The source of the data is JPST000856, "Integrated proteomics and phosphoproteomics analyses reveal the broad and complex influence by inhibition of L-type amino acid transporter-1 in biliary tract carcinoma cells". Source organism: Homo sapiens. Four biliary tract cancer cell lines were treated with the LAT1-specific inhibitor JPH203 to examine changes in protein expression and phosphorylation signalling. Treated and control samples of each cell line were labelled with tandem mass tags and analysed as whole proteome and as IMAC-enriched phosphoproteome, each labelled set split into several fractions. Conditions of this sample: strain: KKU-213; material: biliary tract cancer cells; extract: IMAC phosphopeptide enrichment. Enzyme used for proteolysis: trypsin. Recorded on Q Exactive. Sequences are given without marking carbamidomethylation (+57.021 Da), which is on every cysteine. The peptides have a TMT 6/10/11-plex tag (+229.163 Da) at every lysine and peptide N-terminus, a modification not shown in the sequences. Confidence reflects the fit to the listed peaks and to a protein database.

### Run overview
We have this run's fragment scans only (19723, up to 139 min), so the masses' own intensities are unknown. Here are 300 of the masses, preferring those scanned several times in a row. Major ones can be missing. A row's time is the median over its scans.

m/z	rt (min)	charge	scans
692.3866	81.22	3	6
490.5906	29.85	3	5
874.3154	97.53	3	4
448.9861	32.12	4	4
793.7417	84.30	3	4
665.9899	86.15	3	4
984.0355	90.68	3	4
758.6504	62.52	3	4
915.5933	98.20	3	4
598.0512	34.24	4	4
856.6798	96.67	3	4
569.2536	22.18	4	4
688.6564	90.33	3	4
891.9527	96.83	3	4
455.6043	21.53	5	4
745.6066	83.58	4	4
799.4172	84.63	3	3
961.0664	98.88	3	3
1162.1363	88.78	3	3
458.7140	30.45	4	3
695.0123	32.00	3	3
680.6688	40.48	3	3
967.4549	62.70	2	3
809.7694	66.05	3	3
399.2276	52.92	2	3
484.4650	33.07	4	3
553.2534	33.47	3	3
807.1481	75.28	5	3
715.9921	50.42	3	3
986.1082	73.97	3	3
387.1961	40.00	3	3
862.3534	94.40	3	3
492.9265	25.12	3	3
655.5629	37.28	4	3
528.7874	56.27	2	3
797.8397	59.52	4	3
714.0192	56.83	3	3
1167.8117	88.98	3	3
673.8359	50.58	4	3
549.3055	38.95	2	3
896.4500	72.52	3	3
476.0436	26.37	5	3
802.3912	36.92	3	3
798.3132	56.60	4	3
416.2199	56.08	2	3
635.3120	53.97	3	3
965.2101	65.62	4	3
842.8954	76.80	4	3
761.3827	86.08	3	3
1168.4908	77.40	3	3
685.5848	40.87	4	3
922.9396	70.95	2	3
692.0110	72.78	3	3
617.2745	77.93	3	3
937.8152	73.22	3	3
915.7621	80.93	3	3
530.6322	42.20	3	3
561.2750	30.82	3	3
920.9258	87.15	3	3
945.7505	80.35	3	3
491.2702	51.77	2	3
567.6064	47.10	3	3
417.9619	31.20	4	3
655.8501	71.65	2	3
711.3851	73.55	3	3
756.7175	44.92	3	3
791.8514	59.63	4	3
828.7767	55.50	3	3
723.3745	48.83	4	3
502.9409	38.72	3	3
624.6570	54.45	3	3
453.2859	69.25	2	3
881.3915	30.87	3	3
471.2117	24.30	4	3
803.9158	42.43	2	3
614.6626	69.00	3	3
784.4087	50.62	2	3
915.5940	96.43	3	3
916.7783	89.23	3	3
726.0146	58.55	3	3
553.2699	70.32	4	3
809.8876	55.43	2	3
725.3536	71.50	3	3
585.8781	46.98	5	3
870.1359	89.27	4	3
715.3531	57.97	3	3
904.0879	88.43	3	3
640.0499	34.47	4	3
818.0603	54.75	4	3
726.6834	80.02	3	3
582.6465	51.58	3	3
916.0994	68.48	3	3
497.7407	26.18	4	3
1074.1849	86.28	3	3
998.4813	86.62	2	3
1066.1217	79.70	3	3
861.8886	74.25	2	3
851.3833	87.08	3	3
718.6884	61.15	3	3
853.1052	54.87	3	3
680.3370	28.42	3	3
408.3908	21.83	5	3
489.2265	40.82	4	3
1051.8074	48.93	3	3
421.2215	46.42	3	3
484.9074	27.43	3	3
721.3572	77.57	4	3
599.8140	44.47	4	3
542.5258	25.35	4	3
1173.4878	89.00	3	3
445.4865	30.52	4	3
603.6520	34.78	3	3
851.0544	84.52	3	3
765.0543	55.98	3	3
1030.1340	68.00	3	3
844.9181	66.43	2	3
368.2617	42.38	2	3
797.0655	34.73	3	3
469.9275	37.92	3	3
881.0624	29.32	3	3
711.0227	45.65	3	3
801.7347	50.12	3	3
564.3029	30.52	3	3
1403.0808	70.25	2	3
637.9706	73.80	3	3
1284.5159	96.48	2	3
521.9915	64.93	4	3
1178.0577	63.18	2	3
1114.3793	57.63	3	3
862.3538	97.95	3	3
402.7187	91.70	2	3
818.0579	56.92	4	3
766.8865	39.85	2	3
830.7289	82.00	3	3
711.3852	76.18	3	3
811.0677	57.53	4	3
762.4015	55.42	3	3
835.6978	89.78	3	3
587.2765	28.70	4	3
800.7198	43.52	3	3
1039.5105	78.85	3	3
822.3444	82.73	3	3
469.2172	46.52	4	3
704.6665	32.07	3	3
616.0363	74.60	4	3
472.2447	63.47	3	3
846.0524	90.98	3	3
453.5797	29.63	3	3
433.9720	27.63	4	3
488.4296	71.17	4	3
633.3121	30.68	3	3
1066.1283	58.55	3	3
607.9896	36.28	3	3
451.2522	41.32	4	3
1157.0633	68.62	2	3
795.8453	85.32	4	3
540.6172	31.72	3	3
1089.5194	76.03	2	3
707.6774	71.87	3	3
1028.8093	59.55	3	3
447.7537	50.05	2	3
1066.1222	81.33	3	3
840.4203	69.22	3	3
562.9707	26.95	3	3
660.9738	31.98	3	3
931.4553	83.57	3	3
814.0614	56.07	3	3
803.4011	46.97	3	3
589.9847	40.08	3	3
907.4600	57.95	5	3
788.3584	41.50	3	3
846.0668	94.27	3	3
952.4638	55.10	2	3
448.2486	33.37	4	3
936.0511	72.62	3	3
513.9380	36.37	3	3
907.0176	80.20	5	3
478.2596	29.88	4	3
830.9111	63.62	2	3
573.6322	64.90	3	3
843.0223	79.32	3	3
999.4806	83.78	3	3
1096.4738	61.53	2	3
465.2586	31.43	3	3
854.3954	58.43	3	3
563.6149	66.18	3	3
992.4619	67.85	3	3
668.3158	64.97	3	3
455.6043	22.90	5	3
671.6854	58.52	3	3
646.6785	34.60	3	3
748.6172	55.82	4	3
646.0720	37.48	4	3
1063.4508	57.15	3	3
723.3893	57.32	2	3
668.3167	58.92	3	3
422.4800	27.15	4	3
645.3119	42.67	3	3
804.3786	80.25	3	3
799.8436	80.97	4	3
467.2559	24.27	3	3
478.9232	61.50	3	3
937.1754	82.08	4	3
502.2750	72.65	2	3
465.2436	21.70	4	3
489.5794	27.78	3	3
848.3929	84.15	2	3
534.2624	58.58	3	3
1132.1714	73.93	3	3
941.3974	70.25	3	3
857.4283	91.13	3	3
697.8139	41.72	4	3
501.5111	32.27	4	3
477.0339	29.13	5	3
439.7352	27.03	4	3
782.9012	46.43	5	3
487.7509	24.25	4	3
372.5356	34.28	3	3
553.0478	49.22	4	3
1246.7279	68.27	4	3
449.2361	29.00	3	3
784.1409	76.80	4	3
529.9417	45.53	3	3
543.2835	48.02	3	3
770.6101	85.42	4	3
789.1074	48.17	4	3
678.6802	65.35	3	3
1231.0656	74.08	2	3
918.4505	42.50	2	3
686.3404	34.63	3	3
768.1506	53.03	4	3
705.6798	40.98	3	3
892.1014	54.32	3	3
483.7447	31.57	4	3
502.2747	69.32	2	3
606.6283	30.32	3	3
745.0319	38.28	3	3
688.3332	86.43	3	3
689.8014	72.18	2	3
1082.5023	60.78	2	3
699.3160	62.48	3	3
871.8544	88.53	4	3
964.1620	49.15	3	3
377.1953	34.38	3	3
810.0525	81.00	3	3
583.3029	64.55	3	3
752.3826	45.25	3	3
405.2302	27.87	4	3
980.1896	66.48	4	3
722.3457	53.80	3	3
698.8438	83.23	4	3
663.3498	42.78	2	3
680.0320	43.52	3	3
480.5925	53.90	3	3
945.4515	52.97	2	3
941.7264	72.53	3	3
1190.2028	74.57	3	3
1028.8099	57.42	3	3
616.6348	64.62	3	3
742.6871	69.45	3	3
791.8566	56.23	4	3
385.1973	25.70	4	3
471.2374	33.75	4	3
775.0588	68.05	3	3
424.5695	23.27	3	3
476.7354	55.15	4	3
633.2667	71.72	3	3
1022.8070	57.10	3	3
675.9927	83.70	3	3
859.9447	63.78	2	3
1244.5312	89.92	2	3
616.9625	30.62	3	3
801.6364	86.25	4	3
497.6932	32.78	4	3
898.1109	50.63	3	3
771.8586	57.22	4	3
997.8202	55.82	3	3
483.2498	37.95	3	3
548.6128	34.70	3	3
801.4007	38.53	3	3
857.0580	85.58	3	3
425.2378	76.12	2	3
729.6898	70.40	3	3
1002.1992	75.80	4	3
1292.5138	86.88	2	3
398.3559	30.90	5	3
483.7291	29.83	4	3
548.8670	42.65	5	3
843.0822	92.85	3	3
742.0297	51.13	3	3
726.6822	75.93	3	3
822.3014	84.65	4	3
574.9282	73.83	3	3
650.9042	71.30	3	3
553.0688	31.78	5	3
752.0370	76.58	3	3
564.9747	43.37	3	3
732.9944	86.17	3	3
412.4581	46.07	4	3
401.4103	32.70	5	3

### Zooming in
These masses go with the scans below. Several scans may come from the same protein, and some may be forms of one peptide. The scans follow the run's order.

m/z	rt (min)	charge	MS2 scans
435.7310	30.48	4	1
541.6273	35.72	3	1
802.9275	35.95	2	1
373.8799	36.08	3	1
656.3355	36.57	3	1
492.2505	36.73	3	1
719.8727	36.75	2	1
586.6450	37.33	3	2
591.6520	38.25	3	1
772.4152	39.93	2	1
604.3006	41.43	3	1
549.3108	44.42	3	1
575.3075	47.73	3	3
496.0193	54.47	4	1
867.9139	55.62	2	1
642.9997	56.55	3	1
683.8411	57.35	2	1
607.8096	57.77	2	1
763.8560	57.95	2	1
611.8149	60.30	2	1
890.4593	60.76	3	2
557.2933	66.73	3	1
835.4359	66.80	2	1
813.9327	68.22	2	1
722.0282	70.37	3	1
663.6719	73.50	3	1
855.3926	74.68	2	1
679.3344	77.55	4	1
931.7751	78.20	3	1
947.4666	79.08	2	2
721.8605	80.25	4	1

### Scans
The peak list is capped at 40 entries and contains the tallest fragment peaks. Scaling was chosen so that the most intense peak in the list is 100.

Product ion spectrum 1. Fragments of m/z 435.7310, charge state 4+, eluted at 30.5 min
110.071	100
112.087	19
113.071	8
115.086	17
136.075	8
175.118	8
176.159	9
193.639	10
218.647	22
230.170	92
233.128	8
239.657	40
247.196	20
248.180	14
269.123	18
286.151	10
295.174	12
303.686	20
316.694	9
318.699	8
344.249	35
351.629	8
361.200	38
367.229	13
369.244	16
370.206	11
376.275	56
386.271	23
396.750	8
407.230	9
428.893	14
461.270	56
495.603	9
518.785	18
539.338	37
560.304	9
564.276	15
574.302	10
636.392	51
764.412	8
Peaks accounted for: 376.275 is y1, 539.338 is y2, 636.392 is y3, 318.699 is y3^2+, 396.750 is y4^2+, 461.270 is y5^2+, 518.785 is y6^2+, 386.271 is b1, 193.639 is b1^2+, 560.304 is y7-98^2+, 303.686 is b3-98^2+, 361.200 is b4-98^2+, 286.151 is internal-ER, 110.071 is imm. H, 112.087 is imm. R-17, 136.075 is imm. Y, 230.170 is whole tag
Sequence: RHT[+79.9663]DERPYK
Confidence in the match: 99%
Other candidates: none
Source protein: Transcription factor E4F1 (E4F1, Q66K89)

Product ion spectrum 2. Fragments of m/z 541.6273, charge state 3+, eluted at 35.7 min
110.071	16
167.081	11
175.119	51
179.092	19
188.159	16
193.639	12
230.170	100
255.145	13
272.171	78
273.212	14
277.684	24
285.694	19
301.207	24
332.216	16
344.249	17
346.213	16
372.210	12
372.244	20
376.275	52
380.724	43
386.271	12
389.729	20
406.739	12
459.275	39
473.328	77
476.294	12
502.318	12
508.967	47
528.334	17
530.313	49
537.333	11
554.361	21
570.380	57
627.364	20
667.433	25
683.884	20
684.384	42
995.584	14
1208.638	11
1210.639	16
Peaks accounted for: 175.119 is y1, 272.171 is y2, 301.207 is b1, 372.244 is b2, 459.275 is b3, 530.313 is b4, 627.364 is b5, 528.334 is b7^2+, 255.145 is y2-17, 995.584 is y7-98, 273.212 is a1, 344.249 is a2, 502.318 is a4, 508.967 is parent-98^3+, 230.170 is whole tag
Sequence: AASAPAKES[+79.9663]PR
Confidence in the match: 99%
Other candidates: none
Source protein: Treacle protein (TCOF1, Q13428)

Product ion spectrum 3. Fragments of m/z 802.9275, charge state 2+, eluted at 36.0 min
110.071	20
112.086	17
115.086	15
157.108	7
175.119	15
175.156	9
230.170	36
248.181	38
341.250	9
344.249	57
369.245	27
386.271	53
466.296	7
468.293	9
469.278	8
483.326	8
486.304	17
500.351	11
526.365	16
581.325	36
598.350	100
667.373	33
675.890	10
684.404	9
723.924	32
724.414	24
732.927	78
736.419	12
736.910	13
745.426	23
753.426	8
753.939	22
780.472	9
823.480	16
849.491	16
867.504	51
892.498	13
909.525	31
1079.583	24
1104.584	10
Peaks accounted for: 175.119 is y1, 486.304 is y4, 386.271 is b1, 483.326 is b2, 598.350 is b3, 157.108 is y1-18, 468.293 is y4-18, 469.278 is y4-17, 823.480 is y7-17, 909.525 is y8-98, 466.296 is b2-17, 581.325 is b3-17, 667.373 is b4-98, 753.939 is parent-98^2+, 112.086 is imm. R-17, 230.170 is whole tag
Sequence: RPDS[+79.9663]PTRPTLR
Confidence in the match: 99%
Other candidates: none
Source protein: [F-actin]-monooxygenase MICAL3 (MICAL3, Q7RTP6)

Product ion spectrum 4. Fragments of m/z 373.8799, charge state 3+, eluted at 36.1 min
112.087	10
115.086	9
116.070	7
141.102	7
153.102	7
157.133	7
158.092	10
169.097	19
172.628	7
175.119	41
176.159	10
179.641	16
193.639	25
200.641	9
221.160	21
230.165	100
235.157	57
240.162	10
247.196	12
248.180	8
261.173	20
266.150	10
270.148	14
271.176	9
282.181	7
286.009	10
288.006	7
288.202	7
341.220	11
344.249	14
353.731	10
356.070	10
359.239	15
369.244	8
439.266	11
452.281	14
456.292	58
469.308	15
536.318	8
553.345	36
Peaks accounted for: 175.119 is y1, 288.202 is y2, 456.292 is y4, 553.345 is y5, 158.092 is y1-17, 271.176 is y2-17, 439.266 is y4-17, 536.318 is y5-17, 469.308 is b2-98, 235.157 is b2-98^2+, 341.220 is parent-98^3+, 266.150 is internal-PAP, 282.181 is internal-APL, 112.087 is imm. R-17
Sequence: T[+79.9663]RPAPLR
Confidence in the match: 65%
Other candidates: T[+79.9663]RPPALR [20%]; RT[+79.9663]PALPR [10%]
Source protein: ADAMTS-like protein 4 (ADAMTSL4, Q6UY14), if the peptide is right

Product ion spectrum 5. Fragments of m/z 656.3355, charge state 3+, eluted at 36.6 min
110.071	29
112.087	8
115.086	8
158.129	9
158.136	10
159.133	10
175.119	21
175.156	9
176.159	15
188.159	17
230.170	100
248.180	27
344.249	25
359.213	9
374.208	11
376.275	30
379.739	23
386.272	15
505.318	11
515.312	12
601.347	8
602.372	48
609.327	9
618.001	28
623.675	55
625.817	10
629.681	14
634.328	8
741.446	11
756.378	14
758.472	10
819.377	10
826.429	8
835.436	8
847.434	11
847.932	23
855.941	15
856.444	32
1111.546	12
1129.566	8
Peaks accounted for: 376.275 is y1, 505.318 is y2, 602.372 is y3, 758.472 is y4, 379.739 is y4^2+, 386.272 is b1, 515.312 is b2, 819.377 is b4, 741.446 is y4-17, 609.327 is y9-98^2+, 1111.546 is b8-98, 634.328 is b9-98^2+, 623.675 is parent-98^3+, 110.071 is imm. H, 112.087 is imm. R-17, 230.170 is whole tag
Sequence: REHS[+79.9663]AFGDRPEK
Confidence in the match: 99%
Other candidates: none
Source protein: Protein transport protein Sec16A (SEC16A, O15027)

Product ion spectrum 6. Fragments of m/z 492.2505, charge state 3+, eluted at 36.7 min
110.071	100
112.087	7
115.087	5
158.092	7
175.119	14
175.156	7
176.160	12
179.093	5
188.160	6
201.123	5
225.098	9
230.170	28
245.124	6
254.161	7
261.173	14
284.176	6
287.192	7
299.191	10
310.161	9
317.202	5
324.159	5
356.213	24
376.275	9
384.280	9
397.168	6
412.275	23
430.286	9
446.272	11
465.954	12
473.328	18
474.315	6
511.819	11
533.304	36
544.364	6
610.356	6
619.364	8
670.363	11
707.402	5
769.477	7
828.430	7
Peaks accounted for: 175.119 is y1, 446.272 is y4, 533.304 is y5, 670.363 is y6, 828.430 is y8, 397.168 is b1, 324.159 is b3^2+, 158.092 is y1-17, 245.124 is y2-17, 412.275 is b2-98, 707.402 is b5-98, 201.123 is internal-SL, 225.098 is internal-HS, 110.071 is imm. H, 112.087 is imm. R-17, 230.170 is whole tag
Sequence: S[+79.9663]LHSAHSLASR
Confidence in the match: 55%
Other candidates: SLHS[+79.9663]AHSLASR [45%]
The peaks do not settle the modification site.
Source protein: Protein transport protein Sec16A (SEC16A, O15027)

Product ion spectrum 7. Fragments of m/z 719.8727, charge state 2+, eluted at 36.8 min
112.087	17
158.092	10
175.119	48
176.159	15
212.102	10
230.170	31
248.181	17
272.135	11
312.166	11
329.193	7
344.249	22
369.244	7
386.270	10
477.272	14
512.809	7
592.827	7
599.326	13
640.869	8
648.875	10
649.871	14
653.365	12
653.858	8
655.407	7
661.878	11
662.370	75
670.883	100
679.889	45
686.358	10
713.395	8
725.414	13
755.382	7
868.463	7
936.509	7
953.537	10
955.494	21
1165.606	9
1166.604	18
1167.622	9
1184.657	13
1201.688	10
Peaks accounted for: 175.119 is y1, 599.326 is y5, 686.358 is y6, 386.270 is b1, 158.092 is y1-17, 272.135 is y2-17, 755.382 is y7-98, 868.463 is y8-98, 955.494 is y9-98, 655.407 is b4-98, 953.537 is b7-98, 477.272 is b7-98^2+, 670.883 is parent-98^2+, 112.087 is imm. R-17, 230.170 is whole tag
Sequence: RSIS[+79.9663]SPNVNR
Confidence in the match: 90%
Other candidates: RSISS[+79.9663]PNVNR [10%]
The peaks do not settle the modification site.
Source protein: Kinesin-like protein KIF13B (KIF13B, Q9NQT8)

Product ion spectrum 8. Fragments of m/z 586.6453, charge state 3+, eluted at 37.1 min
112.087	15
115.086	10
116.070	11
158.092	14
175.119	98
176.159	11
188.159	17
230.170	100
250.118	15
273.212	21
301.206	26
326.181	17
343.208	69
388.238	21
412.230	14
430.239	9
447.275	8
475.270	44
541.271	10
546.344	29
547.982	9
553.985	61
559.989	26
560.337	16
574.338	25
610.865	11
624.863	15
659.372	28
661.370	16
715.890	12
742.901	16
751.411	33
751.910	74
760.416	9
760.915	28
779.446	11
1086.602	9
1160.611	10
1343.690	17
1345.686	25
Peaks accounted for: 175.119 is y1, 343.208 is y3, 301.206 is b1, 388.238 is b2, 475.270 is b3, 574.338 is b4, 661.370 is b5, 560.337 is b7^2+, 624.863 is b8^2+, 158.092 is y1-17, 326.181 is y3-17, 412.230 is y4-98, 541.271 is y5-98, 1086.602 is y8-98, 659.372 is b9-98^2+, 273.212 is a1, 447.275 is a3, 546.344 is a4, 553.985 is parent-98^3+, 112.087 is imm. R-17, 230.170 is whole tag
Sequence: ASSVSTKES[+79.9663]PAR
Confidence in the match: 98%
Other candidates: none
Source protein: Treacle protein (TCOF1, Q13428)

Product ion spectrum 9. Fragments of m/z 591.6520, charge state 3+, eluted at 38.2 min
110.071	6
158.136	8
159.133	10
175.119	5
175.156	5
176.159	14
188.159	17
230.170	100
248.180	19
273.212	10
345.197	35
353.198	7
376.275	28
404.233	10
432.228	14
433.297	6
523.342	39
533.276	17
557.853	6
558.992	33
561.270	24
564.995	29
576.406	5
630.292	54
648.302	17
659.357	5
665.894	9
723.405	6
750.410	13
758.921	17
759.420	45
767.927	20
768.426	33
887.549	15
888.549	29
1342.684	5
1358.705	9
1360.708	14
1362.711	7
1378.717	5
Peaks accounted for: 376.275 is y1, 523.342 is y5^2+, 345.197 is b1, 432.228 is b2, 561.270 is b3, 557.853 is y6-98^2+, 665.894 is y8-98^2+, 630.292 is b4-98, 404.233 is a2, 533.276 is a3, 558.992 is parent-98^3+, 230.170 is whole tag
Sequence: DSES[+79.9663]PSQKK
Confidence in the match: 90%
Other candidates: DSESPS[+79.9663]QKK [5%]
The peaks do not settle the modification site.
Source protein: Treacle protein (TCOF1, Q13428)

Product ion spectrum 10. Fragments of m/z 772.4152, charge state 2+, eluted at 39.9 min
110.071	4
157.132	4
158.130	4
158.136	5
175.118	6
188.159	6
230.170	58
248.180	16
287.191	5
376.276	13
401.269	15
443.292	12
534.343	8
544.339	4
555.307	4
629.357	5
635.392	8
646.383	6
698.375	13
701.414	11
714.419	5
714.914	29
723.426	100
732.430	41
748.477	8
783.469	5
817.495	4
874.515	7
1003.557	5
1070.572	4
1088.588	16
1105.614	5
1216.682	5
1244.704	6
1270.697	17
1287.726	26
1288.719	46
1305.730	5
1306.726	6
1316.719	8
Peaks accounted for: 376.276 is y1, 534.343 is y3, 635.392 is y4, 748.477 is y5, 287.191 is b1, 443.292 is b2, 629.357 is b4, 817.495 is y6-98, 874.515 is y7-98, 1003.557 is y8-98, 555.307 is b3-17, 698.375 is b5-98, 1070.572 is b9-98, 544.339 is a3, 723.426 is parent-98^2+, 230.170 is whole tag
Sequence: GREGS[+79.9663]LTGTK
Confidence in the match: 99%
Other candidates: none
Source protein: Brefeldin A-inhibited guanine nucleotide-exchange protein 1 (ARFGEF1, Q9Y6D6)

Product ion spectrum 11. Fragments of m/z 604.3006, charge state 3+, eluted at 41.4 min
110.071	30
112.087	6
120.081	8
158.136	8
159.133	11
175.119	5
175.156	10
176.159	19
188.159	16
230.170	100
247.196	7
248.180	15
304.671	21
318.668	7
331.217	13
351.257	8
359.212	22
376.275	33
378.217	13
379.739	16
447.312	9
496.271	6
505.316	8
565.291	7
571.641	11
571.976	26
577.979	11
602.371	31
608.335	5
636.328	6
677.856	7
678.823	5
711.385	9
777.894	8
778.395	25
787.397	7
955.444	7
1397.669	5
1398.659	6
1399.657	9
Relative to scan 5, the neutral mass is about 156.10 Da lighter. Shared peaks include that scan's y1, y2, y3 and y4^2+. Moved by the same mass: that scan's b2 to 359.212 (b1 here).
Peaks accounted for: 376.275 is y1, 505.316 is y2, 602.371 is y3, 379.739 is y4^2+, 359.212 is b1, 496.271 is b2, 677.856 is y10-98^2+, 565.291 is b3-98, 636.328 is b4-98, 318.668 is b4-98^2+, 955.444 is b7-98, 331.217 is a1, 571.641 is parent-98^3+, 110.071 is imm. H, 112.087 is imm. R-17, 120.081 is imm. F, 230.170 is whole tag
Sequence: EHS[+79.9663]AFGDRPEK
Confidence in the match: 99%
Other candidates: none
Source protein: Protein transport protein Sec16A (SEC16A, O15027)

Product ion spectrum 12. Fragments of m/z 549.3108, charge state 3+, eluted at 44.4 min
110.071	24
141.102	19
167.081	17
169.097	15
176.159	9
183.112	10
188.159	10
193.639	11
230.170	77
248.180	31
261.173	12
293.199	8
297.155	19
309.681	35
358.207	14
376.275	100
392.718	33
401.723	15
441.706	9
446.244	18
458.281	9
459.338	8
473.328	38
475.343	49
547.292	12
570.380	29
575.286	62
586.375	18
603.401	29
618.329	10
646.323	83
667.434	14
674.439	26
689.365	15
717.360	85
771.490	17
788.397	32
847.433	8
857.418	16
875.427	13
Peaks accounted for: 376.275 is y1, 475.343 is y2, 603.401 is y3, 674.439 is y4, 771.490 is y5, 446.244 is b2, 575.286 is b3, 646.323 is b4, 717.360 is b5, 788.397 is b6, 875.427 is b7, 586.375 is y3-17, 857.418 is b7-18, 547.292 is a3, 618.329 is a4, 689.365 is a5, 847.433 is a7, 141.102 is internal-PA-28, 169.097 is internal-PA, 297.155 is internal-PAQ, 230.170 is whole tag
Sequence: SEEAAASPAQVK
Confidence in the match: 99%
Other candidates: none
Source protein: Treacle protein (TCOF1, Q13428)

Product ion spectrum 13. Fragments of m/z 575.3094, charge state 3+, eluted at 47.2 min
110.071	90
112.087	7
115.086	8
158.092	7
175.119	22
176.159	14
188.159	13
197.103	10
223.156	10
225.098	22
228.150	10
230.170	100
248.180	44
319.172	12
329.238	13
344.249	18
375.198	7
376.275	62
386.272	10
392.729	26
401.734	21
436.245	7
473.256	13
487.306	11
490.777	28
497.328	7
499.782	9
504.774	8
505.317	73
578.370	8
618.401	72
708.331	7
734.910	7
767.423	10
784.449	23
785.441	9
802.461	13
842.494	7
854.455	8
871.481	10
Peaks accounted for: 376.275 is y1, 505.317 is y2, 386.272 is b1, 487.306 is y2-18, 375.198 is y4-17^2+, 112.087 is imm. R-17, 230.170 is whole tag
Sequence: RDAEAWFNEK
Confidence in the match: 65%
Other candidates: ENELPYGWEK via the M+1 peak [15%]; another sequence or form [20%]
More than one peptide fits the precursor and some of the fragments.
Source protein: Keratin, type I cytoskeletal 25 (KRT25, Q7Z3Z0) (or a close relative), a common contaminant, if the peptide is right

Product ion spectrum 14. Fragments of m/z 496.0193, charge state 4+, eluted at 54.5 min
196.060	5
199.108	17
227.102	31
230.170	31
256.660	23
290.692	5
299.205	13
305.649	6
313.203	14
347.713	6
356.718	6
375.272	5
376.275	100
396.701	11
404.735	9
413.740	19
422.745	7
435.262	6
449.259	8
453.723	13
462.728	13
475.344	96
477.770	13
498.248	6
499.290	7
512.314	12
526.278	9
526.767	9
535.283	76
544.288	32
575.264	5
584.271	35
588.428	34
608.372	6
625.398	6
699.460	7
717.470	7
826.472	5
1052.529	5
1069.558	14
Peaks accounted for: 376.275 is y1, 475.344 is y2, 588.428 is y3, 717.470 is y4, 305.649 is b3^2+, 462.728 is b6^2+, 498.248 is b7^2+, 584.271 is b9^2+, 699.460 is y4-18, 512.314 is b3-98, 256.660 is b3-98^2+, 625.398 is b4-98, 313.203 is b4-98^2+, 356.718 is b5-98^2+, 396.701 is b5-18^2+, 826.472 is b6-98, 413.740 is b6-98^2+, 453.723 is b6-18^2+, 449.259 is b7-98^2+, 477.770 is b8-98^2+, 1069.558 is b9-98, 535.283 is b9-98^2+, 575.264 is b9-18^2+, 199.108 is internal-PE-28, 227.102 is internal-PE, 230.170 is whole tag
Sequence: RGS[+79.9663]LSNAGDPEIVK
Confidence in the match: 99%
Other candidates: none
Source protein: Nardilysin (NRDC, O43847)

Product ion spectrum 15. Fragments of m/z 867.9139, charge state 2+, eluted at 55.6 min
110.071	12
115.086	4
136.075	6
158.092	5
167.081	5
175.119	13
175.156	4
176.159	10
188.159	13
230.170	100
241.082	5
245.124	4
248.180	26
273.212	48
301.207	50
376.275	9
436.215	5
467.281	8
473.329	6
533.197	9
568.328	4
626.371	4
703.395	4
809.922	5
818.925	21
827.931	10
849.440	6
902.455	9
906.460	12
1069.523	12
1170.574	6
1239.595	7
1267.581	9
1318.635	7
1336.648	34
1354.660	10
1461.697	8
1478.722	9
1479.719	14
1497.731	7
Peaks accounted for: 175.119 is y1, 436.215 is y4, 849.440 is y9, 906.460 is y10, 1069.523 is y11, 1170.574 is y12, 301.207 is b1, 158.092 is y1-17, 245.124 is y2-17, 1239.595 is y13-98, 1336.648 is y14-98, 467.281 is b3-98, 568.328 is b4-98, 902.455 is b8-98, 273.212 is a1, 818.925 is parent-98^2+, 136.075 is imm. Y, 230.170 is whole tag
Sequence: APS[+79.9663]TYGGGLSVSSSR
Confidence in the match: 98%
Other candidates: none
Source protein: Keratin, type I cytoskeletal 14 (KRT14, P02533) (or a close relative), a common contaminant

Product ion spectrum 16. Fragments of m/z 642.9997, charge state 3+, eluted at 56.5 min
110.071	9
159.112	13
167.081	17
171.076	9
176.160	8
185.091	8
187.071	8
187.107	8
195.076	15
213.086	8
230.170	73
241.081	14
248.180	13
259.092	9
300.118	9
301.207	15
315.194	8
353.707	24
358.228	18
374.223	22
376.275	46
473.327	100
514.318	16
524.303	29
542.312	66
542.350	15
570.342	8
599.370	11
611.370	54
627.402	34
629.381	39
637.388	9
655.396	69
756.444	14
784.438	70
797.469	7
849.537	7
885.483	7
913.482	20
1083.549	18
Peaks accounted for: 376.275 is y1, 473.327 is y2, 301.207 is b1, 358.228 is b2, 542.312 is b4, 655.396 is b5, 784.438 is b6, 913.482 is b7, 542.350 is y3-98, 629.381 is y4-98, 315.194 is y4-98^2+, 524.303 is b4-18, 637.388 is b5-18, 1083.549 is b9-18, 514.318 is a4, 627.402 is a5, 756.444 is a6, 885.483 is a7, 159.112 is internal-SV-28, 167.081 is internal-PS-18, 185.091 is internal-PS, 187.107 is internal-SV, 241.081 is internal-EE-18, 259.092 is internal-EE, 230.170 is whole tag
Sequence: AGPSLEETSVSS[+79.9663]PK
Confidence in the match: 95%
Other candidates: none
Source protein: HEAT repeat-containing protein 6 (HEATR6, Q6AI08)

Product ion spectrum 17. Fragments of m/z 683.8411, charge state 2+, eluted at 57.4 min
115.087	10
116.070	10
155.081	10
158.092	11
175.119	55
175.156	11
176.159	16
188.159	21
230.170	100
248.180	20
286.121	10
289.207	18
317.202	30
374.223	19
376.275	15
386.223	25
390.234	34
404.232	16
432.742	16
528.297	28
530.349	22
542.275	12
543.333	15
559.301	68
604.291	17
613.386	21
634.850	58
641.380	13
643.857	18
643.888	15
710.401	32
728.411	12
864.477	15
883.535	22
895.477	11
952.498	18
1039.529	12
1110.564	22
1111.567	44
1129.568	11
Peaks accounted for: 175.119 is y1, 559.301 is y5, 317.202 is b1, 374.223 is b2, 528.297 is b4, 641.380 is b5, 158.092 is y1-17, 542.275 is y5-17, 895.477 is y9-98, 952.498 is y10-98, 710.401 is b6-98, 864.477 is b8-98, 289.207 is a1, 613.386 is a5, 634.850 is parent-98^2+, 155.081 is internal-GP, 286.121 is internal-PGM, 230.170 is whole tag
Sequence: SGPGLS[+79.9663]PGMVR
Confidence in the match: 99%
Other candidates: none
Source protein: Filamin-A (FLNA, P21333)

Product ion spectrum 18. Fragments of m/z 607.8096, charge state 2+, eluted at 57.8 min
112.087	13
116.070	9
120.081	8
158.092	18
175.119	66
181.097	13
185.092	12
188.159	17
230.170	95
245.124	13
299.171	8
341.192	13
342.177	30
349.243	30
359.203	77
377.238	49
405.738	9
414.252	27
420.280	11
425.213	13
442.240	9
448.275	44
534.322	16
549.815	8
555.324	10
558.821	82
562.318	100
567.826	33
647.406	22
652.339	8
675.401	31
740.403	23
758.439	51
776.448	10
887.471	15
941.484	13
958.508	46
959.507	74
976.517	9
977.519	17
Peaks accounted for: 175.119 is y1, 359.203 is y3, 377.238 is b1, 448.275 is b2, 562.318 is b3, 675.401 is b4, 158.092 is y1-17, 245.124 is y2-17, 341.192 is y3-18, 342.177 is y3-17, 442.240 is y4-98, 555.324 is y5-98, 740.403 is y7-98, 758.439 is b5-98, 349.243 is a1, 420.280 is a2, 534.322 is a3, 647.406 is a4, 558.821 is parent-98^2+, 185.092 is internal-PS, 299.171 is internal-ANL, 112.087 is imm. R-17, 120.081 is imm. F, 230.170 is whole tag
Sequence: FANLT[+79.9663]PSR
Confidence in the match: 98%
Other candidates: none
Source protein: Protein transport protein Sec16A (SEC16A, O15027)

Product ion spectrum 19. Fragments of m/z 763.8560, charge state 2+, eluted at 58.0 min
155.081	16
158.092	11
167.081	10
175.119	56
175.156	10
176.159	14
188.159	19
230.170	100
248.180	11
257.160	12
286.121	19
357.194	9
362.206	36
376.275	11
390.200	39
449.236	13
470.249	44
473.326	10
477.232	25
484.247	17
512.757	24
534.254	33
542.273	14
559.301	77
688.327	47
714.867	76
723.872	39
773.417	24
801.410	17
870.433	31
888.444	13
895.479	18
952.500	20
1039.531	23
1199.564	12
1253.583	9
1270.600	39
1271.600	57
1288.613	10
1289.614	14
Against scan 17, this peptide measures about 160.03 Da heavier. The peaks in common include that scan's y1 and y5. Moved by the same mass: scan 17's b1 to 477.232 (b2 here), b2 to 534.254 (b3 here), b4 to 688.327 (b5 here), b5 to 801.410 (b6 here).
Peaks accounted for: 175.119 is y1, 559.301 is y5, 390.200 is b1, 477.232 is b2, 534.254 is b3, 688.327 is b5, 801.410 is b6, 158.092 is y1-17, 257.160 is y2-17, 542.273 is y5-17, 895.479 is y9-98, 952.500 is y10-98, 1039.531 is y11-98, 870.433 is b7-98, 362.206 is a1, 449.236 is a2, 773.417 is a6, 714.867 is parent-98^2+, 155.081 is internal-GP, 286.121 is internal-PGM, 230.170 is whole tag
Sequence: CSGPGLS[+79.9663]PGMVR
Confidence in the match: 99%
Other candidates: none
Source protein: Filamin-A (FLNA, P21333)

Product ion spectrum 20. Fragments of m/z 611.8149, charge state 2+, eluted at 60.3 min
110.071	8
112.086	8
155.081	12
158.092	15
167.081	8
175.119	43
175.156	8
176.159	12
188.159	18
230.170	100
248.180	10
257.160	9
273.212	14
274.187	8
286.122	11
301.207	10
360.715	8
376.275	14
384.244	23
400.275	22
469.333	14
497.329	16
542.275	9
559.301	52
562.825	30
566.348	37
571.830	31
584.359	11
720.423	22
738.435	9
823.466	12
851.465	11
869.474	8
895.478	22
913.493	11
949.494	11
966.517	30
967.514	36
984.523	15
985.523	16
Against scan 17, this peptide measures about 144.05 Da lighter. Shared peaks include that scan's y1 and y5. Shifted by that mass: that scan's b4 to 384.244 (b2 here), b5 to 497.329 (b3 here).
Peaks accounted for: 175.119 is y1, 274.187 is y2, 559.301 is y5, 384.244 is b2, 497.329 is b3, 158.092 is y1-17, 257.160 is y2-17, 542.275 is y5-17, 566.348 is b4-98, 720.423 is b6-98, 851.465 is b7-98, 469.333 is a3, 562.825 is parent-98^2+, 286.122 is internal-PGM, 112.086 is imm. R-17, 230.170 is whole tag
Sequence: PGLS[+79.9663]PGMVR
Confidence in the match: 99%
Other candidates: none
Source protein: Filamin-A (FLNA, P21333)

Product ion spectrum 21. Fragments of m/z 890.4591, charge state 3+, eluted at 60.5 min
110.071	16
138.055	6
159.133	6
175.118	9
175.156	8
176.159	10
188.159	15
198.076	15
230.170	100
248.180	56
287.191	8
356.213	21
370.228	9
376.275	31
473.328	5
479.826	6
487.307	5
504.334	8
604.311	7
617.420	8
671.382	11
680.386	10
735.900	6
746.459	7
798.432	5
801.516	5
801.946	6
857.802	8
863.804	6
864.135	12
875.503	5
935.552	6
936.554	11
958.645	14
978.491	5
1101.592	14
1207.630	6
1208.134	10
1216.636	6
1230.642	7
Peaks accounted for: 376.275 is y1, 504.334 is y2, 617.420 is y3, 746.459 is y4, 875.503 is y5, 1101.592 is y7, 1230.642 is y8, 287.191 is b1, 487.307 is y2-17, 356.213 is b2-98, 798.432 is b7-98, 671.382 is b10-98^2+, 735.900 is b11-98^2+, 857.802 is parent-98^3+, 230.170 is whole tag
Sequence: GS[+79.9663]LGSQGAKDEPEEELQK
Confidence in the match: 85%
Other candidates: GSLGS[+79.9663]QGAKDEPEEELQK [10%]
The peaks do not settle the modification site.
Source protein: Treacle protein (TCOF1, Q13428)

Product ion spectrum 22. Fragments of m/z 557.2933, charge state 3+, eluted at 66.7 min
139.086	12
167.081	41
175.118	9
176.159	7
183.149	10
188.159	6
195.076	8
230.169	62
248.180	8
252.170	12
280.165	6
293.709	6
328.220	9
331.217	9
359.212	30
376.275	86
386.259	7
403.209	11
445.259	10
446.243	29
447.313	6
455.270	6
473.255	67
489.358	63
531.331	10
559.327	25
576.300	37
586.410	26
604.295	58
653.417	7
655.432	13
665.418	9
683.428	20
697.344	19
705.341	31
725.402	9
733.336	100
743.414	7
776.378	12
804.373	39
Peaks accounted for: 376.275 is y1, 489.358 is y2, 586.410 is y3, 293.709 is y3^2+, 359.212 is b1, 473.255 is b2, 604.295 is b3, 733.336 is b4, 804.373 is b5, 655.432 is y4-98, 328.220 is y4-98^2+, 331.217 is a1, 445.259 is a2, 576.300 is a3, 705.341 is a4, 776.378 is a5, 230.169 is whole tag
Sequence: ENMEAIS[+79.9663]PLK
Confidence in the match: 99%
Other candidates: none
Source protein: Actin-like protein 6A (ACTL6A, O96019)

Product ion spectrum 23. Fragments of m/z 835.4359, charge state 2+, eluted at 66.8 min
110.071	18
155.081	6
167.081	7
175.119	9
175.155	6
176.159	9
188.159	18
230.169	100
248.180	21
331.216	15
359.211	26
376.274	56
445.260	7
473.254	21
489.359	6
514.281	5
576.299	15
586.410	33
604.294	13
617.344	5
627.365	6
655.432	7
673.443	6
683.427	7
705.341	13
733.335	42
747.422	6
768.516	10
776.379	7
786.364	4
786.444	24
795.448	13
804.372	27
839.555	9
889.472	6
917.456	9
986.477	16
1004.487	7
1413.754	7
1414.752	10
Same neutral mass as scan 22, at another charge and at about the same time. The peaks in common include that scan's b1, b2, b3, b4, b5, y1, y2 and y3.
Peaks accounted for: 376.274 is y1, 489.359 is y2, 586.410 is y3, 359.211 is b1, 473.254 is b2, 604.294 is b3, 733.335 is b4, 804.372 is b5, 917.456 is b6, 655.432 is y4-98, 768.516 is y5-98, 839.555 is y6-98, 786.364 is b5-18, 986.477 is b7-98, 331.216 is a1, 445.260 is a2, 576.299 is a3, 705.341 is a4, 776.379 is a5, 786.444 is parent-98^2+, 230.169 is whole tag
Sequence: ENMEAIS[+79.9663]PLK
Confidence in the match: 99%
Other candidates: none
Source protein: Actin-like protein 6A (ACTL6A, O96019)

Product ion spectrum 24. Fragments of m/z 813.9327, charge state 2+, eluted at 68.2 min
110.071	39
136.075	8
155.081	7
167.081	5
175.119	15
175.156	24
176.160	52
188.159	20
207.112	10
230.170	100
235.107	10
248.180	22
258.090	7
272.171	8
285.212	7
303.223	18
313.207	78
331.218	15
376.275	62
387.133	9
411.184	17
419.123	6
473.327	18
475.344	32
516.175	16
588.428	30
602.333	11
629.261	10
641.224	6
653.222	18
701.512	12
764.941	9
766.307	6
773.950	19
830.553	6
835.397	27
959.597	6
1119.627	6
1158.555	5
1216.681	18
Peaks accounted for: 376.275 is y1, 475.344 is y2, 588.428 is y3, 701.512 is y4, 830.553 is y5, 959.597 is y6, 1119.627 is y7, 1216.681 is y8, 411.184 is b1, 764.941 is parent-98^2+, 387.133 is internal-PCE, 419.123 is internal-CEE, 516.175 is internal-PCEE, 629.261 is internal-PCEEI, 230.170 is whole tag
Sequence: T[+79.9663]PCEEILVK
Confidence in the match: 99%
Other candidates: none
Source protein: Filamin-A (FLNA, P21333)

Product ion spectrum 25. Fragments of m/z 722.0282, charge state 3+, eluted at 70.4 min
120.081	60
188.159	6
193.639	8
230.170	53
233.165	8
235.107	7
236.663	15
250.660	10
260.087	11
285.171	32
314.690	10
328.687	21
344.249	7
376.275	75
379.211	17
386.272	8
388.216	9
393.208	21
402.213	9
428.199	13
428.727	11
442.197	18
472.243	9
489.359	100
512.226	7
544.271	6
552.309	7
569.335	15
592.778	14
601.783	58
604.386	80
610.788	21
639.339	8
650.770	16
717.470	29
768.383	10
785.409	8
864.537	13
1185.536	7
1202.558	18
Peaks accounted for: 376.275 is y1, 489.359 is y2, 604.386 is y3, 717.470 is y4, 864.537 is y5, 386.272 is b1, 193.639 is b1^2+, 250.660 is b2^2+, 442.197 is b5^2+, 650.770 is b10^2+, 569.335 is b3-98, 285.171 is b3-98^2+, 328.687 is b4-98^2+, 785.409 is b5-98, 393.208 is b5-98^2+, 428.727 is b6-98^2+, 472.243 is b7-98^2+, 512.226 is b7-18^2+, 544.271 is b9-98^2+, 1202.558 is b10-98, 601.783 is b10-98^2+, 260.087 is internal-SGD, 120.081 is imm. F, 230.170 is whole tag
Sequence: RNS[+79.9663]SEASSGDFLDLK
Confidence in the match: 95%
Other candidates: none
Source protein: Jupiter microtubule associated homolog 1 (JPT1, Q9UK76)

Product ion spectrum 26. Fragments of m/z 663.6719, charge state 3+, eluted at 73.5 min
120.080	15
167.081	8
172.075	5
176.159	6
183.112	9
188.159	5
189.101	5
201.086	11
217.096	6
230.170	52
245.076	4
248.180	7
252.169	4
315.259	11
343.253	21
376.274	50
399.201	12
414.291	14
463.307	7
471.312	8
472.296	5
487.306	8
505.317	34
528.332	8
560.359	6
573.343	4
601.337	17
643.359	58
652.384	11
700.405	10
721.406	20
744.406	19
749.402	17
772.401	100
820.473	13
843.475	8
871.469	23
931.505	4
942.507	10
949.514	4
Peaks accounted for: 376.274 is y1, 505.317 is y2, 652.384 is y3, 343.253 is b1, 414.291 is b2, 471.312 is b3, 528.332 is b4, 643.359 is b5, 772.401 is b6, 871.469 is b7, 942.507 is b8, 487.306 is y2-18, 721.406 is y4-98, 820.473 is y5-98, 949.514 is y6-98, 315.259 is a1, 744.406 is a6, 843.475 is a7, 201.086 is internal-AE, 245.076 is internal-DE, 120.080 is imm. F, 230.170 is whole tag
Sequence: IAGGDEVAEVS[+79.9663]FEK
Confidence in the match: 99%
Other candidates: none
Source protein: Kinesin-like protein KIF13B (KIF13B, Q9NQT8)

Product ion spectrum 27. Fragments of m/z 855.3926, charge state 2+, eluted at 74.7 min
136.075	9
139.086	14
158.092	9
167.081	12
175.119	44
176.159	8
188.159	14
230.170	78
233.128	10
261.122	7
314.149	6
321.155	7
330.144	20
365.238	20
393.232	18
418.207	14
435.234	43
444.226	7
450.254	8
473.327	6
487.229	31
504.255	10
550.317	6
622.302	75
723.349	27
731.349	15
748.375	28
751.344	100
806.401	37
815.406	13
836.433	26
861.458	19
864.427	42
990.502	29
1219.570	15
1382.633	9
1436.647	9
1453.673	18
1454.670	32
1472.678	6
Peaks accounted for: 175.119 is y1, 435.234 is y3, 393.232 is b1, 450.254 is b2, 622.302 is b4, 751.344 is b5, 864.427 is b6, 158.092 is y1-17, 321.155 is y2-17, 418.207 is y3-17, 504.255 is y4-98, 748.375 is y6-98, 861.458 is y7-98, 990.502 is y8-98, 1219.570 is y11-98, 365.238 is a1, 723.349 is a5, 836.433 is a6, 806.401 is parent-98^2+, 233.128 is internal-PY-28, 261.122 is internal-PY, 136.075 is imm. Y, 230.170 is whole tag
Sequence: YGGDEIPFS[+79.9663]PYR
Confidence in the match: 99%
Other candidates: none
Source protein: Filamin-A (FLNA, P21333)

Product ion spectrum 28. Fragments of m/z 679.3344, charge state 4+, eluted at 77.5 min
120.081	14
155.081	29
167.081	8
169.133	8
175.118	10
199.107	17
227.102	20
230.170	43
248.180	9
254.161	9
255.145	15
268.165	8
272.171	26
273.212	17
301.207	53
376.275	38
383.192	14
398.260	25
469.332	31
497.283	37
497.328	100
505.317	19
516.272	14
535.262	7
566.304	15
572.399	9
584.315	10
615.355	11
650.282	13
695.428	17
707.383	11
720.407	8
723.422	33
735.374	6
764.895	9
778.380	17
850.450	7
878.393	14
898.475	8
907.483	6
Peaks accounted for: 175.118 is y1, 272.171 is y2, 497.283 is y4, 301.207 is b1, 398.260 is b2, 497.328 is b3, 723.422 is b5, 254.161 is y2-18, 255.145 is y2-17, 566.304 is y5-98, 778.380 is y7-98, 516.272 is y9-98^2+, 273.212 is a1, 469.332 is a3, 695.428 is a5, 155.081 is internal-PG, 199.107 is internal-PE-28, 227.102 is internal-PE, 268.165 is internal-PGL, 383.192 is internal-PGLD, 230.170 is whole tag
Sequence: APVPEPGLDLSLS[+79.9663]PRPDS[+79.9663]PQPR
Confidence in the match: 70%
Other candidates: APVPEPGLDLS[+79.9663]LSPRPDS[+79.9663]PQPR [20%]
The peaks do not settle the modification site.
Source protein: Protein phosphatase 1 regulatory subunit 35 (PPP1R35, Q8TAP8)

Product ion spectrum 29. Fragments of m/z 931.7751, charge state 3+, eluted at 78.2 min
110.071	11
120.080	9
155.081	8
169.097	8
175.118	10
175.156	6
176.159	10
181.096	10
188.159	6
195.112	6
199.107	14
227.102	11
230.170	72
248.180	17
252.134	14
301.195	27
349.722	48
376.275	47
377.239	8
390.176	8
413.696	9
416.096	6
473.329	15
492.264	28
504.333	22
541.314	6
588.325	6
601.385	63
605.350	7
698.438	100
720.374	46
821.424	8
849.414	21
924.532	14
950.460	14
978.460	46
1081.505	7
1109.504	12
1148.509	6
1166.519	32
Peaks accounted for: 376.275 is y1, 504.333 is y2, 601.385 is y3, 301.195 is y3^2+, 698.438 is y4, 349.722 is y4^2+, 924.532 is y6, 377.239 is b1, 492.264 is b2, 605.350 is b3, 720.374 is b4, 849.414 is b5, 978.460 is b6, 1109.504 is b7, 1166.519 is b8, 1148.509 is b8-18, 821.424 is a5, 950.460 is a6, 1081.505 is a7, 155.081 is internal-GP, 181.096 is internal-PT-18, 195.112 is internal-PP, 199.107 is internal-PT, 227.102 is internal-PE, 252.134 is internal-GPP, 120.080 is imm. F, 230.170 is whole tag
Sequence: FDLDEEMGPPGSS[+79.9663]PTPEPPQK
Confidence in the match: 45%
Other candidates: FDLDEEMGPPGSSPT[+79.9663]PEPPQK [45%]; FDLDEEMGPPGS[+79.9663]SPTPEPPQK [10%]
The peaks do not settle the modification site.
Source protein: Endonuclease 8-like 2 (NEIL2, Q969S2)

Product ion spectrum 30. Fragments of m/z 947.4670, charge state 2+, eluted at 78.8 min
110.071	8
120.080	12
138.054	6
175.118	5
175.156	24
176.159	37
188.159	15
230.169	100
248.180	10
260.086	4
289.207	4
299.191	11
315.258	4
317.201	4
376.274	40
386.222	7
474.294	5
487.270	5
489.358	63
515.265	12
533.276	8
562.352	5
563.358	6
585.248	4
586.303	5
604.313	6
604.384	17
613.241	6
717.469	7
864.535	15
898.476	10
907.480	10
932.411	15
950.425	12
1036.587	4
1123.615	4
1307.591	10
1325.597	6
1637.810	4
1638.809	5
Against scan 25, this peptide measures about 270.14 Da lighter. Recurring here: that scan's y1, y2, y3, y4 and y5.
Peaks accounted for: 376.274 is y1, 489.358 is y2, 604.384 is y3, 717.469 is y4, 864.535 is y5, 1036.587 is y7, 1123.615 is y8, 317.201 is b1, 613.241 is b3, 386.222 is b2-98, 515.265 is b3-98, 586.303 is b4-98, 932.411 is b8-98, 1307.591 is b11-98, 289.207 is a1, 585.248 is a3, 898.476 is parent-98^2+, 260.086 is internal-SGD, 120.080 is imm. F, 230.169 is whole tag
Sequence: SS[+79.9663]EASSGDFLDLK
Confidence in the match: 60%
Other candidates: SSEAS[+79.9663]SGDFLDLK [30%]; S[+79.9663]SEASSGDFLDLK [10%]
The peaks do not settle the modification site.
Source protein: Jupiter microtubule associated homolog 1 (JPT1, Q9UK76)

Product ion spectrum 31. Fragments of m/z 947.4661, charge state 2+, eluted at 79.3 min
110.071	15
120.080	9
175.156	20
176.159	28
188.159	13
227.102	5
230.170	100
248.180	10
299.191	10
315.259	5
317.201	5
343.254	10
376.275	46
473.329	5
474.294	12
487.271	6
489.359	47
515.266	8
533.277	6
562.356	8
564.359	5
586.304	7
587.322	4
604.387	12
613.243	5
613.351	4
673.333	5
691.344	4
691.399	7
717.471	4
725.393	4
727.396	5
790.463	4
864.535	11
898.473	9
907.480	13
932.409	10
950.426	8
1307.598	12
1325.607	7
Peaks accounted for: 376.275 is y1, 489.359 is y2, 604.387 is y3, 717.471 is y4, 864.535 is y5, 317.201 is b1, 613.243 is b3, 515.266 is b3-98, 586.304 is b4-98, 673.333 is b5-98, 932.409 is b8-98, 1307.598 is b11-98, 898.473 is parent-98^2+, 120.080 is imm. F, 230.170 is whole tag
Sequence: SS[+79.9663]EASSGDFLDLK
Confidence in the match: 45%
Other candidates: SSEASS[+79.9663]GDFLDLK [35%]; S[+79.9663]SEASSGDFLDLK [15%]
The peaks do not settle the modification site.
Source protein: Jupiter microtubule associated homolog 1 (JPT1, Q9UK76)

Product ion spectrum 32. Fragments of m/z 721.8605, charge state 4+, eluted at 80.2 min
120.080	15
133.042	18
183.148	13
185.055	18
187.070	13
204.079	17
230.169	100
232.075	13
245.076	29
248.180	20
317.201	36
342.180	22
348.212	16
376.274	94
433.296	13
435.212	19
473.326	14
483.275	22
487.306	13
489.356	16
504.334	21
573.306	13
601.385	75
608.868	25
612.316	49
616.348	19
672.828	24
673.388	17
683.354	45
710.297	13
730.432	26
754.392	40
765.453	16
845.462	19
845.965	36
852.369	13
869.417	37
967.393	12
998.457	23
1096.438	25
Peaks accounted for: 376.274 is y1, 504.334 is y2, 601.385 is y3, 730.432 is y4, 608.868 is y6^2+, 673.388 is y7^2+, 765.453 is y9^2+, 845.462 is y10^2+, 317.201 is b1, 710.297 is b4, 852.369 is b6, 967.393 is b7, 1096.438 is b8, 487.306 is y2-17, 483.275 is b3-98, 612.316 is b4-98, 683.354 is b5-98, 754.392 is b6-98, 869.417 is b7-98, 998.457 is b8-98, 187.070 is internal-AD, 204.079 is internal-CA-28, 232.075 is internal-CA, 245.076 is internal-DE, 616.348 is internal-EEK, 133.042 is imm. C(cam), 230.169 is whole tag, 845.965 is y10^2+ isotope
Sequence: SPS[+79.9663]EAADEVCALEEKEPQK
Confidence in the match: 90%
Other candidates: S[+79.9663]PSEAADEVCALEEKEPQK [5%]
The peaks do not settle the modification site.
Source protein: Ran-binding protein 3 (RANBP3, Q9H6Z4)

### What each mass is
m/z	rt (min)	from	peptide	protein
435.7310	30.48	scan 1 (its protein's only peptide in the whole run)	RHT[+79.9663]DERPYK	E4F1 (rests on one peptide)
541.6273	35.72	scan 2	AASAPAKES[+79.9663]PR	TCOF1
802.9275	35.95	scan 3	RPDS[+79.9663]PTRPTLR	MICAL3
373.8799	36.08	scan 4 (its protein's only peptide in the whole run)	T[+79.9663]RPAPLR (uncertain)	ADAMTSL4, if the peptide is right (rests on one peptide)
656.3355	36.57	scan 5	REHS[+79.9663]AFGDRPEK	SEC16A
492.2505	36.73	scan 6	S[+79.9663]LHSAHSLASR (site uncertain)	SEC16A
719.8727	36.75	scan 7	RSIS[+79.9663]SPNVNR (site uncertain)	KIF13B
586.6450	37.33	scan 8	ASSVSTKES[+79.9663]PAR	TCOF1
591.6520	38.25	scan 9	DSES[+79.9663]PSQKK (site uncertain)	TCOF1
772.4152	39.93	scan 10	GREGS[+79.9663]LTGTK	ARFGEF1
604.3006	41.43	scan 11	EHS[+79.9663]AFGDRPEK	SEC16A
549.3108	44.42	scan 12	SEEAAASPAQVK	TCOF1
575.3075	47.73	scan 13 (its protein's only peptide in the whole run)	RDAEAWFNEK (uncertain)	KRT25 (or a close relative), a contaminant, if the peptide is right (rests on one peptide)
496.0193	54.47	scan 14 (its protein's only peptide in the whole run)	RGS[+79.9663]LSNAGDPEIVK	NRDC (rests on one peptide)
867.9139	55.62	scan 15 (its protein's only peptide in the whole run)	APS[+79.9663]TYGGGLSVSSSR	KRT14 (or a close relative), a contaminant (rests on one peptide)
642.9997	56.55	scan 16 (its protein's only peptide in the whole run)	AGPSLEETSVSS[+79.9663]PK	HEATR6 (rests on one peptide)
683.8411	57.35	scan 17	SGPGLS[+79.9663]PGMVR	FLNA
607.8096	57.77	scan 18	FANLT[+79.9663]PSR	SEC16A
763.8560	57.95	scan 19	CSGPGLS[+79.9663]PGMVR	FLNA
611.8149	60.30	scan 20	PGLS[+79.9663]PGMVR	FLNA
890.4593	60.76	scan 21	GS[+79.9663]LGSQGAKDEPEEELQK (site uncertain)	TCOF1
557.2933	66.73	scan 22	ENMEAIS[+79.9663]PLK	ACTL6A
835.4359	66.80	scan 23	ENMEAIS[+79.9663]PLK	ACTL6A
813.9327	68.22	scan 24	T[+79.9663]PCEEILVK	FLNA
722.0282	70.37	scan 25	RNS[+79.9663]SEASSGDFLDLK	JPT1
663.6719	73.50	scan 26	IAGGDEVAEVS[+79.9663]FEK	KIF13B
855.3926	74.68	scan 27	YGGDEIPFS[+79.9663]PYR	FLNA
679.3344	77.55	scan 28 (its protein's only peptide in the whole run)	APVPEPGLDLSLS[+79.9663]PRPDS[+79.9663]PQPR (site uncertain)	PPP1R35 (rests on one peptide)
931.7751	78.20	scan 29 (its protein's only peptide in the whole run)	FDLDEEMGPPGSS[+79.9663]PTPEPPQK (site uncertain)	NEIL2 (rests on one peptide)
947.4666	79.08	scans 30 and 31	SS[+79.9663]EASSGDFLDLK (site uncertain)	JPT1
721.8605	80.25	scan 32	SPS[+79.9663]EAADEVCALEEKEPQK (site uncertain)	RANBP3

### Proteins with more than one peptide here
- Scans 2, 8, 9, 12 and 21: 5 peptides of Treacle protein (TCOF1, Q13428). These scans cover residues 225-236, 373-383, 771-782, 1406-1423 and 1468-1476 of its 1488 residues.
- Scans 5, 6, 11 and 18: 4 peptides of Protein transport protein Sec16A (SEC16A, O15027). These scans cover residues 1302-1313, 1356-1366 and 2050-2057 of its 2357 residues.
- Scans 7 and 26: 2 peptides of Kinesin-like protein KIF13B (KIF13B, Q9NQT8). These scans cover residues 848-861 and 1378-1387 of its 1826 residues.
- Scans 17, 19, 20, 24 and 27: 5 peptides of Filamin-A (FLNA, P21333). These scans cover residues 1453-1464, 1622-1633 and 2599-2607 of its 2647 residues.
- Scans 25, 30 and 31: 2 peptides of Jupiter microtubule associated homolog 1 (JPT1, Q9UK76). These scans cover residues 85-99 of its 154 residues.